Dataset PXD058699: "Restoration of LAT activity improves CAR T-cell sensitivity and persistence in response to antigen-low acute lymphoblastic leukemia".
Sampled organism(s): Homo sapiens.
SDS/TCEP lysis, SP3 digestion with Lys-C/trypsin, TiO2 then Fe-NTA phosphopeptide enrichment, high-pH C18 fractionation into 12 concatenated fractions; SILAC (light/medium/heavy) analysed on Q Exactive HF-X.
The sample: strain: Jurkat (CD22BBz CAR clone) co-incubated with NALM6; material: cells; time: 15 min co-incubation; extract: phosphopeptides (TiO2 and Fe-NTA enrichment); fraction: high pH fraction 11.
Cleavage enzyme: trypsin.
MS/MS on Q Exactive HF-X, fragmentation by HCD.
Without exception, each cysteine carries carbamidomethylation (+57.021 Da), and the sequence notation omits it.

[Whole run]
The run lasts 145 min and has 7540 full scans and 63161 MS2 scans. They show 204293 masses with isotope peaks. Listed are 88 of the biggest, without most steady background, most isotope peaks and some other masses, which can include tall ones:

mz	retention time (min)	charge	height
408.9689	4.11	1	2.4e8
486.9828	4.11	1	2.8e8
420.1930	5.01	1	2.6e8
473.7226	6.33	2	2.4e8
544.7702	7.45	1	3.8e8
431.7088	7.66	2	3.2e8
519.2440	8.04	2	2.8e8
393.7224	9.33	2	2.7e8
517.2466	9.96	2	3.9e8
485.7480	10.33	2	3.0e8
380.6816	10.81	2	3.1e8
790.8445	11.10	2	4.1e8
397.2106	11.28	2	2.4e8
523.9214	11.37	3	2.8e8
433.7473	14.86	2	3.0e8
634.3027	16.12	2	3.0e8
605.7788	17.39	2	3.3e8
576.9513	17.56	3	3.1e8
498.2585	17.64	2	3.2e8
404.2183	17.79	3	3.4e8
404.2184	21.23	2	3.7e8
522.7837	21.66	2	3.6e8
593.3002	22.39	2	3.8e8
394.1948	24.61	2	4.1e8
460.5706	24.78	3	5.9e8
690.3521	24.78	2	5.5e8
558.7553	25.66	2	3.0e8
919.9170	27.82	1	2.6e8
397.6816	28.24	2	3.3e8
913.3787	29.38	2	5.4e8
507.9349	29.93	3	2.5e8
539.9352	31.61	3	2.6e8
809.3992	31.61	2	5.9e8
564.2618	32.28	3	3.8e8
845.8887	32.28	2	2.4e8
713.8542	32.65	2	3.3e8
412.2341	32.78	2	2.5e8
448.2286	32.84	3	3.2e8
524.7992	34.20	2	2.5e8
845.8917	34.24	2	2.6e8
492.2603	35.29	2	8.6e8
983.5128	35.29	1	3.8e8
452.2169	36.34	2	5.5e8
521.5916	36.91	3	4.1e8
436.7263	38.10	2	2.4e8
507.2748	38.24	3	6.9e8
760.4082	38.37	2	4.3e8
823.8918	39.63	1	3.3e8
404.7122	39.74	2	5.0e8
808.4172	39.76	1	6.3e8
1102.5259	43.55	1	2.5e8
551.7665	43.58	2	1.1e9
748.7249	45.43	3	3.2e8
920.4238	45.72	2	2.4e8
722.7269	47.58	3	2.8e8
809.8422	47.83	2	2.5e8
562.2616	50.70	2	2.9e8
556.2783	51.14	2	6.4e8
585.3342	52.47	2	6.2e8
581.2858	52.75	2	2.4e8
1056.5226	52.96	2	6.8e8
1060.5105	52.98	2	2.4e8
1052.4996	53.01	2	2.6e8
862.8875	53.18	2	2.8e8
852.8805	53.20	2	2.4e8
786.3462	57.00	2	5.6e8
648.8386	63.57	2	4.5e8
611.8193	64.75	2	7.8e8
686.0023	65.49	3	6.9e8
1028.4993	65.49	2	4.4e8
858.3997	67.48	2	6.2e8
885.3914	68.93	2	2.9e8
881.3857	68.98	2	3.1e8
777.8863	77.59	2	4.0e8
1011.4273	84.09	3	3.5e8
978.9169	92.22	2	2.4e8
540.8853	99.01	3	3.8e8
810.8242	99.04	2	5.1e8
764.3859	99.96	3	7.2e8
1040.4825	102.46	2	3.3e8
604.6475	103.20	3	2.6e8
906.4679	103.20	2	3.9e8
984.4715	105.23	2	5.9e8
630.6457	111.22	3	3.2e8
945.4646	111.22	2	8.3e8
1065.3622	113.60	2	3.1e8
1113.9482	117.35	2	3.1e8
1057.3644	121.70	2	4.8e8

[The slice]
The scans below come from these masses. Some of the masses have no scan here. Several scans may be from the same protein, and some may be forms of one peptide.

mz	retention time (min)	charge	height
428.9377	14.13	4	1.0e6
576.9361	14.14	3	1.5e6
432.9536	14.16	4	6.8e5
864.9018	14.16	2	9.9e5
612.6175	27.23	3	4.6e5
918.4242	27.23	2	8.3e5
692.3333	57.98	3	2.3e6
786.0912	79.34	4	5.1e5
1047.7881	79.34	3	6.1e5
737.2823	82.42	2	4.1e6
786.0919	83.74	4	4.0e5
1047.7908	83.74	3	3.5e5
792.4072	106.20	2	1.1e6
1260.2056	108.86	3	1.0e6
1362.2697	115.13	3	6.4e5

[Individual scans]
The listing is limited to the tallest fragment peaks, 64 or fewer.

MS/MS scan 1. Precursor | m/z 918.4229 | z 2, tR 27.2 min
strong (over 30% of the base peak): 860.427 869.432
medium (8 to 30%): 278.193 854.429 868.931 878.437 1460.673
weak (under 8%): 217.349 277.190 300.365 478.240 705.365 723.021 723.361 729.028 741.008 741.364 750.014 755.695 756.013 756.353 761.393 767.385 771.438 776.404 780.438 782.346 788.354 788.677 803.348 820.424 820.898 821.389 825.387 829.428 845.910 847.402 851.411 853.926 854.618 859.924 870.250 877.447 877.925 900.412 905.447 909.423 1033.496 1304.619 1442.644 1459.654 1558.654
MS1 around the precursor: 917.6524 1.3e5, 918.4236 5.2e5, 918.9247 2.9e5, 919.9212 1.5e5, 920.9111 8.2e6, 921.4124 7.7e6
Top hit: ADR[+6.0201]EVQAEQPSSSS[+79.9663]PR[+6.0201]
Probability: 0.90
Other candidates: ADR[+6.0201]EVQAEQPSSS[+79.9663]SPR[+6.0201] (0.05)
The peaks do not settle the modification site.
From: RNA-binding motif protein, X-linked 2 (RBMX2, Q9Y388)
Identified fragments (first sequence): 278.193 (y2); 803.348 (y7); 825.387 (y14 2+); 478.240 (b4); 705.365 (b6); 776.404 (b7); 905.447 (b8); 1033.496 (b9); 1304.619 (b12); 1558.654 (b14); 1460.673 (b14-H3PO4); 877.447 (a8); 869.432 (prec-H3PO4 2+); 909.423 (prec-H2O 2+)

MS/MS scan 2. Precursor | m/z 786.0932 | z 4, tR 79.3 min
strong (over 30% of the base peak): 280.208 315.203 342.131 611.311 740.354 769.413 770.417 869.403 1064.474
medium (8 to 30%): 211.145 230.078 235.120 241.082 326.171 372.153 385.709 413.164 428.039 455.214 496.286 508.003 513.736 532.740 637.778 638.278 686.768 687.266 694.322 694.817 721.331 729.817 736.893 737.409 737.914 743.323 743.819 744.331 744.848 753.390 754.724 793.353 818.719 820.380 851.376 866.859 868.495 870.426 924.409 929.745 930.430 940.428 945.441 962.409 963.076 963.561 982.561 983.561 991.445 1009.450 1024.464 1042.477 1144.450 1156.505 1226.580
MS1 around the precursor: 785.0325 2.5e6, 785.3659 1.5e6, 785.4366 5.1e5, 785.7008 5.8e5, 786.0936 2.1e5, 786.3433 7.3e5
Top hit: AGQDMGLEHGFEK[+4.0251]PLDSAM[+15.9949]S[+79.9663]AEEDTDVR[+6.0201]
Probability: 0.75
Other candidates: AGQDMGLEHGFEK[+4.0251]PLDS[+79.9663]AM[+15.9949]SAEEDTDVR[+6.0201] (0.10)
The peaks do not settle the modification site.
From: M-phase phosphoprotein 8 (MPHOSPH8, Q99549)
Identified fragments (first sequence): 280.208 (y2); 496.286 (y4); 611.311 (y5); 740.354 (y6); 869.403 (y7); 940.428 (y8); 962.409 (y25 3+); 372.153 (b4); 851.376 (y7-H2O); 1009.450 (y9-H3PO4); 1156.505 (y10-H3PO4); 820.380 (y15-H3PO4 2+); 1024.464 (y18-H3PO4 2+); 1064.474 (y18-H2O 2+); 694.322 (b13-NH3 2+); 326.171 (int. PLD); 694.817 (b13-NH3 2+ M+1)

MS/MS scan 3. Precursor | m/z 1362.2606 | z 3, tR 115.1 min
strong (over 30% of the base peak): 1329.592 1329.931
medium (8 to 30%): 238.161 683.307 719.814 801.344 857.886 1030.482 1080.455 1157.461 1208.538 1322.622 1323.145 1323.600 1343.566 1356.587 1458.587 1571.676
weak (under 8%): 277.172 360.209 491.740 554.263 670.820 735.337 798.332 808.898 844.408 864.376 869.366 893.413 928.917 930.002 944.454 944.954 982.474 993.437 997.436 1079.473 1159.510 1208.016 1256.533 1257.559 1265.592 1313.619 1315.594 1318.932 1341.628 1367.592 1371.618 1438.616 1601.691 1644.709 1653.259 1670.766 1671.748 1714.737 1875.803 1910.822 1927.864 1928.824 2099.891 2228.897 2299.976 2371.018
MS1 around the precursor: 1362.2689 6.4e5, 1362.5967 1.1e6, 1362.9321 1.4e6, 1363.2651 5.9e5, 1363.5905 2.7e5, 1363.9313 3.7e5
Top hit: R[+6.0201]NT[+79.9663]R[+6.0201]DETDTWAYIAAEGDQEVLDSVCQADENSDGR[+6.0201]
Probability: 0.98
From: M-phase phosphoprotein 8 (MPHOSPH8, Q99549)
Identified fragments: 238.161 (y2); 554.263 (y5); 683.307 (y6); 798.332 (y7); 869.366 (y8); 997.436 (y9); 1157.461 (y10); 1256.533 (y11); 1343.566 (y12); 1458.587 (y13); 1571.676 (y14); 1670.766 (y15); 1927.864 (y17); 2099.891 (y19); 2299.976 (y21); 2371.018 (y22); 277.172 (b2); 735.337 (b5); 864.376 (b6); 1080.455 (b8); 1367.592 (b10); 1438.616 (b11); 719.814 (b11 2+); 1601.691 (b12); 801.344 (b12 2+); 857.886 (b13 2+); 893.413 (b14 2+); 928.917 (b15 2+); 993.437 (b16 2+); 1079.473 (b18 2+); 1208.016 (b20 2+); 1257.559 (b21 2+); 1371.618 (b23 2+); 1910.822 (y17-NH3); 360.209 (b3-H3PO4); 982.474 (b8-H3PO4); 491.740 (b8-H3PO4 2+); 670.820 (b11-H3PO4 2+); 808.898 (b13-H3PO4 2+); 844.408 (b14-H3PO4 2+); 944.454 (b16-H3PO4 2+); 1030.482 (b18-H3PO4 2+); 1322.622 (b23-H3PO4 2+); 1329.592 (prec-H3PO4 3+); 1356.587 (prec-NH3 3+); 944.954 (b16-H3PO4 2+ M+1); 1329.931 (prec-H3PO4 3+ M+1)

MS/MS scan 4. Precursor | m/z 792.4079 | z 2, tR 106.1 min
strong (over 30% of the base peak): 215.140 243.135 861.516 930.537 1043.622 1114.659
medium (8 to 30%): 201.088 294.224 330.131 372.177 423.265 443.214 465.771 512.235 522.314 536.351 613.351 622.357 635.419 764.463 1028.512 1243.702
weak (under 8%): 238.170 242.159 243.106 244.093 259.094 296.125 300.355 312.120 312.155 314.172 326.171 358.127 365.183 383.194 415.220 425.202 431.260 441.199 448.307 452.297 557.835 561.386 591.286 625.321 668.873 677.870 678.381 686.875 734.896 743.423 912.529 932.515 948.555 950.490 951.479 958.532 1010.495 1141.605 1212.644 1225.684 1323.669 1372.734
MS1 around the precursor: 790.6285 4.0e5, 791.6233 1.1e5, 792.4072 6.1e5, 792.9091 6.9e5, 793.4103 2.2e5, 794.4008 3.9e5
Top hit: LEEALS[+79.9663]PEVLELR[+6.0201]
Probability: 0.99
From: BolA-like protein 1 (BOLA1, Q9Y3E2)
Identified fragments: 294.224 (y2); 423.265 (y3); 536.351 (y4); 635.419 (y5); 764.463 (y6); 861.516 (y7); 431.260 (y7 2+); 1028.512 (y8); 1141.605 (y9); 1212.644 (y10); 243.135 (b2); 372.177 (b3); 443.214 (b4); 930.537 (y8-H3PO4); 1010.495 (y8-H2O); 465.771 (y8-H3PO4 2+); 1043.622 (y9-H3PO4); 522.314 (y9-H3PO4 2+); 1114.659 (y10-H3PO4); 557.835 (y10-H3PO4 2+); 1243.702 (y11-H3PO4); 1323.669 (y11-H2O); 622.357 (y11-H3PO4 2+); 1372.734 (y12-H3PO4); 686.875 (y12-H3PO4 2+); 425.202 (b4-H2O); 625.321 (b6-H3PO4); 950.490 (b9-H3PO4); 215.140 (a2); 415.220 (a4); 743.423 (prec-H3PO4 2+); 201.088 (int. EA); 259.094 (int. EE); 312.120 (int. EEA-H2O); 314.172 (int. EAL); 326.171 (int. PEV); 330.131 (int. EEA)

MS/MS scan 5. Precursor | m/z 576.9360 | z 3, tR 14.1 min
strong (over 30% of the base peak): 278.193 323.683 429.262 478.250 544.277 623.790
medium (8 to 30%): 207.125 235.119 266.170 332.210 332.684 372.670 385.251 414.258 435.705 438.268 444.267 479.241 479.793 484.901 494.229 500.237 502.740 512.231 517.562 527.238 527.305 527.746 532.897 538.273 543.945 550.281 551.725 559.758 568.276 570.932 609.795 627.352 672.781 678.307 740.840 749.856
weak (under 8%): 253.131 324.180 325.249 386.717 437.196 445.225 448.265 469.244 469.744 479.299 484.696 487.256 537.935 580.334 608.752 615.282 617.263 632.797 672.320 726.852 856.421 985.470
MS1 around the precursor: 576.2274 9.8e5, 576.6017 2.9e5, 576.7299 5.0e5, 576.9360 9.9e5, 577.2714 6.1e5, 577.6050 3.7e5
Top hit: R[+6.0201]R[+6.0201]HS[+79.9663]DENDGGQPHK[+4.0251]
Probability: 0.99
From: Nuclear cap-binding protein subunit 1 (NCBP1, Q09161)
Identified fragments: 385.251 (y3); 627.352 (y6); 856.421 (y8); 985.470 (y9); 325.249 (b2); 372.670 (b5 2+); 437.196 (b6 2+); 551.725 (b8 2+); 608.752 (b10 2+); 672.781 (b11 2+); 266.170 (b4-H3PO4 2+); 323.683 (b5-H3PO4 2+); 445.225 (b7-H3PO4 2+); 502.740 (b8-H3PO4 2+); 559.758 (b10-H3PO4 2+); 623.790 (b11-H3PO4 2+); 672.320 (b12-H3PO4 2+); 740.840 (b13-H3PO4 2+); 544.277 (prec-H3PO4 3+); 570.932 (prec-H2O 3+)

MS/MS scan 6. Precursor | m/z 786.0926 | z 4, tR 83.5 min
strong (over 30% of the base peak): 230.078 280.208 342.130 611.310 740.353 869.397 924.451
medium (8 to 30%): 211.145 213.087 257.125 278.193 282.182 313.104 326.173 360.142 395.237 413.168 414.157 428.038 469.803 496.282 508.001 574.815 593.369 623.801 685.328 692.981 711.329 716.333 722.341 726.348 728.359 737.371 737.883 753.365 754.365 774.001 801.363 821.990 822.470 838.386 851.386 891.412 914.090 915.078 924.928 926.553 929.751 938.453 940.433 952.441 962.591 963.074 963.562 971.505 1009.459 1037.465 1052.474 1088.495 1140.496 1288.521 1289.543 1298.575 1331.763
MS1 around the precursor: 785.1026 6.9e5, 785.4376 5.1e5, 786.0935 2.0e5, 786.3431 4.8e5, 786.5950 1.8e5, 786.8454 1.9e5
Top hit: AGQDM[+15.9949]GLEHGFEK[+4.0251]PLDSAMS[+79.9663]AEEDTDVR[+6.0201]
Probability: 0.90
From: M-phase phosphoprotein 8 (MPHOSPH8, Q99549)
Identified fragments: 280.208 (y2); 395.237 (y3); 496.282 (y4); 611.310 (y5); 740.353 (y6); 869.397 (y7); 940.433 (y8); 257.125 (b3); 1288.521 (b12); 952.441 (b18 2+); 722.341 (y6-H2O); 851.386 (y7-H2O); 1009.459 (y9-H3PO4); 1140.496 (y10-H3PO4); 1298.575 (y12-H3PO4); 1052.474 (b20-H3PO4 2+); 326.173 (int. PLD)

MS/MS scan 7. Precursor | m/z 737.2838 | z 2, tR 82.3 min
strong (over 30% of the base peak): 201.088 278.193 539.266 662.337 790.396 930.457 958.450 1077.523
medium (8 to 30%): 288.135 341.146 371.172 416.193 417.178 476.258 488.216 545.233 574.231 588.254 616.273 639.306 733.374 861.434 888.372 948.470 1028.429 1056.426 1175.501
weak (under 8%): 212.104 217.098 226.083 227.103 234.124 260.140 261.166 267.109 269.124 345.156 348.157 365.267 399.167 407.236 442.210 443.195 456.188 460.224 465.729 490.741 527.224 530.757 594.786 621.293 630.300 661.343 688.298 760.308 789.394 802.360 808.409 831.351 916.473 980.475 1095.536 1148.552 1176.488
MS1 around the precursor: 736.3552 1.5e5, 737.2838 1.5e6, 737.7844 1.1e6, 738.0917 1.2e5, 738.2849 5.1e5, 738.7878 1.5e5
Top hit: AEFS[+79.9663]AGAWS[+79.9663]EPR[+6.0201]
Probability: 0.99
From: ADP-ribosylation factor-like protein 6-interacting protein 6 (ARL6IP6, Q8N6S5)
Identified fragments: 278.193 (y2); 407.236 (y3); 574.231 (y4); 760.308 (y5); 831.351 (y6); 888.372 (y7); 201.088 (b2); 348.157 (b3); 261.166 (y2-NH3); 476.258 (y4-H3PO4); 662.337 (y5-H3PO4); 733.374 (y6-H3PO4); 790.396 (y7-H3PO4); 861.434 (y8-H3PO4); 1028.429 (y9-H3PO4); 1175.501 (y10-H3PO4); 588.254 (y10-H3PO4 2+); 417.178 (b4-H3PO4); 488.216 (b5-H3PO4); 545.233 (b6-H3PO4); 616.273 (b7-H3PO4); 802.360 (b8-H3PO4); 688.298 (prec-H3PO4 2+); 227.103 (int. EP)

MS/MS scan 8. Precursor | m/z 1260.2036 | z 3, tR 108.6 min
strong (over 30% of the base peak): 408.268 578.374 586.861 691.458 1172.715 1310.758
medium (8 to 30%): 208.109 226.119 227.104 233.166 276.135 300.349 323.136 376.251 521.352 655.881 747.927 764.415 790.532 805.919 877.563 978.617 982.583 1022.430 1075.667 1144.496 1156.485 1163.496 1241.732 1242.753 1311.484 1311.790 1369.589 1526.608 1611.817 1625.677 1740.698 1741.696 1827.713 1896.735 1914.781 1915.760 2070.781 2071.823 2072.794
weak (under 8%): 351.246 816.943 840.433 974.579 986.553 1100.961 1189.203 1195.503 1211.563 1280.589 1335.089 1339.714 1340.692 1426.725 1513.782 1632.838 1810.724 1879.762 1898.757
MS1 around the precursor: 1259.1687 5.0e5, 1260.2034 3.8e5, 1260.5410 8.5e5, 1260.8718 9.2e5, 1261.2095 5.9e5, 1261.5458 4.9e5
Top hit: FQTEYSEHCETNVDSSSS[+79.9663]PSSS[+79.9663]PPTSVLGLGGLR[+6.0201]
Probability: 0.85
From: Dual specificity protein phosphatase 7 (DUSP7, Q16829)
Identified fragments: 351.246 (y3); 408.268 (y4); 521.352 (y5); 578.374 (y6); 691.458 (y7); 790.532 (y8); 877.563 (y9); 978.617 (y10); 1075.667 (y11); 1172.715 (y12); 586.861 (y12 2+); 1339.714 (y13); 1426.725 (y14); 1513.782 (y15); 805.919 (y16 2+); 276.135 (b2); 1022.430 (b8); 1311.484 (b10); 1526.608 (b12); 1625.677 (b13); 1740.698 (b14); 1827.713 (b15); 1914.781 (b16); 1241.732 (y13-H3PO4); 840.433 (y17-H3PO4 2+); 1896.735 (b16-H2O); 2070.781 (b18-H3PO4); 1741.696 (b14 M+1)

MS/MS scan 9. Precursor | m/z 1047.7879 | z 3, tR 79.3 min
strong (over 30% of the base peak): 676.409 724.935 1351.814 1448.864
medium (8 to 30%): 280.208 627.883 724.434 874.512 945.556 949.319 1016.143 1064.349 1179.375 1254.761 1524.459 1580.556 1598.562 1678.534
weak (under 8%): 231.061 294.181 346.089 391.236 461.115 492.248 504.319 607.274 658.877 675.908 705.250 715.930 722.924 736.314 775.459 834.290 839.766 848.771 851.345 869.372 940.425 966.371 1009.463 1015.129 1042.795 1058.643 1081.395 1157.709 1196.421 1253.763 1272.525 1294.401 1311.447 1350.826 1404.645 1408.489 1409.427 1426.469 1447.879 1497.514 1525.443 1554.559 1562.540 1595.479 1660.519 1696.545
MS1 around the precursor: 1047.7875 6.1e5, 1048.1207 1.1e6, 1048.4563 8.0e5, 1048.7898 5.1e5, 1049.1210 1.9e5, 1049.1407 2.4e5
Top hit: AGQDMGLEHGFEK[+4.0251]PLDSAM[+15.9949]S[+79.9663]AEEDTDVR[+6.0201]
Probability: 0.35
Other candidates: AGQDMGLEHGFEK[+4.0251]PLDS[+79.9663]AM[+15.9949]SAEEDTDVR[+6.0201] (0.10)
The peaks do not settle the modification site.
From: M-phase phosphoprotein 8 (MPHOSPH8, Q99549), if the peptide is right
Identified fragments (first sequence): 280.208 (y2); 940.425 (y8); 1272.525 (b12); 1404.645 (b13); 1009.463 (y9-H3PO4); 1015.129 (prec-H3PO4 3+)

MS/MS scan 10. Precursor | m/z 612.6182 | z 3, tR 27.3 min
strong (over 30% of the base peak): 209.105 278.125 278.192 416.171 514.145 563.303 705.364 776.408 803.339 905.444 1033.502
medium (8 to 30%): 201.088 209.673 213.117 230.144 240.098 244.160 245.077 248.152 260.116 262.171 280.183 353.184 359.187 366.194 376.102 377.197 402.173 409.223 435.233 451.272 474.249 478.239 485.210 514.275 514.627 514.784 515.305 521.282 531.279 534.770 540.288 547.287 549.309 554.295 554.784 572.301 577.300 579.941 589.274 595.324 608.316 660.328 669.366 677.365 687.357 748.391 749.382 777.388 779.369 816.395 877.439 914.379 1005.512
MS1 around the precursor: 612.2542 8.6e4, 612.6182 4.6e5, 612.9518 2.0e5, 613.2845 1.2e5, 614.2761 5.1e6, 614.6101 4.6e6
Same neutral mass as scan 1, at another charge and at about the same time. Recurring here: that scan's b4, b6, b7, b8, b9, y2 and y7.
Top hit: ADR[+6.0201]EVQAEQPSSSS[+79.9663]PR[+6.0201]
Probability: 0.75
Other candidates: ADR[+6.0201]EVQAEQPSS[+79.9663]SSPR[+6.0201] (0.10); ADR[+6.0201]EVQAEQPSSS[+79.9663]SPR[+6.0201] (0.10)
The peaks do not settle the modification site.
From: RNA-binding motif protein, X-linked 2 (RBMX2, Q9Y388)
Identified fragments (first sequence): 278.192 (y2); 803.339 (y7); 402.173 (y7 2+); 478.239 (b4); 577.300 (b5); 705.364 (b6); 353.184 (b6 2+); 776.408 (b7); 905.444 (b8); 1033.502 (b9); 521.282 (y5-H3PO4); 608.316 (y6-H3PO4); 914.379 (y8-NH3); 687.357 (b6-H2O); 779.369 (b15-H3PO4 2+); 549.309 (a5); 677.365 (a6); 1005.512 (a9)

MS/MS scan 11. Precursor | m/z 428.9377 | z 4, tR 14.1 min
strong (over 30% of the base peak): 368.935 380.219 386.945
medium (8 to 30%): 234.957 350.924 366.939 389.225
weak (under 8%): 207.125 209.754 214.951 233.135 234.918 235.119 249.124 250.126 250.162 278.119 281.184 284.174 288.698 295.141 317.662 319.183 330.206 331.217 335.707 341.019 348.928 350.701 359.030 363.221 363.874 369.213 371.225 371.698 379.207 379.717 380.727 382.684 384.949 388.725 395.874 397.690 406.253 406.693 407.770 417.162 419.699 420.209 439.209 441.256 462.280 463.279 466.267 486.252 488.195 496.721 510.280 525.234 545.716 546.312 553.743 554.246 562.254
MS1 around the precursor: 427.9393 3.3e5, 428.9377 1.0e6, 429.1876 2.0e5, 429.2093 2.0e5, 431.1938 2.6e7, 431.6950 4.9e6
Top hit: RRHS[+79.9663]DENDGGQPHK
Probability: 0.90
From: Nuclear cap-binding protein subunit 1 (NCBP1, Q09161)
Identified fragments: 284.174 (y2); 488.195 (b7 2+); 545.716 (b8 2+); 317.662 (b5-H3PO4 2+); 439.209 (b7-H3PO4 2+); 496.721 (b8-H3PO4 2+); 525.234 (b9-H3PO4 2+); 553.743 (b10-H3PO4 2+); 554.246 (b10-H3PO4 2+ M+1)

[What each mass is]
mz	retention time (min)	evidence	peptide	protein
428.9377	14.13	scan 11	RRHS[+79.9663]DENDGGQPHK	NCBP1
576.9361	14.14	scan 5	R[+6.0201]R[+6.0201]HS[+79.9663]DENDGGQPHK[+4.0251]	NCBP1
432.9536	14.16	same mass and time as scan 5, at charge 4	R[+6.0201]R[+6.0201]HS[+79.9663]DENDGGQPHK[+4.0251]	NCBP1
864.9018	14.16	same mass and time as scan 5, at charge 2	R[+6.0201]R[+6.0201]HS[+79.9663]DENDGGQPHK[+4.0251]	NCBP1
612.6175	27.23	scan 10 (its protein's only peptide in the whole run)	ADR[+6.0201]EVQAEQPSSSS[+79.9663]PR[+6.0201] (site uncertain)	RBMX2 (rests on one peptide)
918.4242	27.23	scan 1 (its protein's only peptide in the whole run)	ADR[+6.0201]EVQAEQPSSSS[+79.9663]PR[+6.0201] (site uncertain)	RBMX2 (rests on one peptide)
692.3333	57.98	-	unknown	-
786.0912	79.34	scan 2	AGQDMGLEHGFEK[+4.0251]PLDSAM[+15.9949]S[+79.9663]AEEDTDVR[+6.0201] (site uncertain)	MPHOSPH8
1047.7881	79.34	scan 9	AGQDMGLEHGFEK[+4.0251]PLDSAM[+15.9949]S[+79.9663]AEEDTDVR[+6.0201] (only a guess)	MPHOSPH8, if the peptide is right
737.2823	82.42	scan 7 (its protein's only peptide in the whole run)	AEFS[+79.9663]AGAWS[+79.9663]EPR[+6.0201]	ARL6IP6 (rests on one peptide)
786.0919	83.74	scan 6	AGQDM[+15.9949]GLEHGFEK[+4.0251]PLDSAMS[+79.9663]AEEDTDVR[+6.0201]	MPHOSPH8
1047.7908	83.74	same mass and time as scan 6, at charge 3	AGQDM[+15.9949]GLEHGFEK[+4.0251]PLDSAMS[+79.9663]AEEDTDVR[+6.0201]	MPHOSPH8
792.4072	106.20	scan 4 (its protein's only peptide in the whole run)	LEEALS[+79.9663]PEVLELR[+6.0201]	BOLA1 (rests on one peptide)
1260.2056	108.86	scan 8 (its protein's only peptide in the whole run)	FQTEYSEHCETNVDSSSS[+79.9663]PSSS[+79.9663]PPTSVLGLGGLR[+6.0201]	DUSP7 (rests on one peptide)
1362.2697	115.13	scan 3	R[+6.0201]NT[+79.9663]R[+6.0201]DETDTWAYIAAEGDQEVLDSVCQADENSDGR[+6.0201]	MPHOSPH8

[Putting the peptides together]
- Scans 2, 3 and 6: 2 peptides of M-phase phosphoprotein 8 (MPHOSPH8, Q99549). These scans cover residues 300-327 and 494-528 of its 860 residues. Scan 9 may belong here too.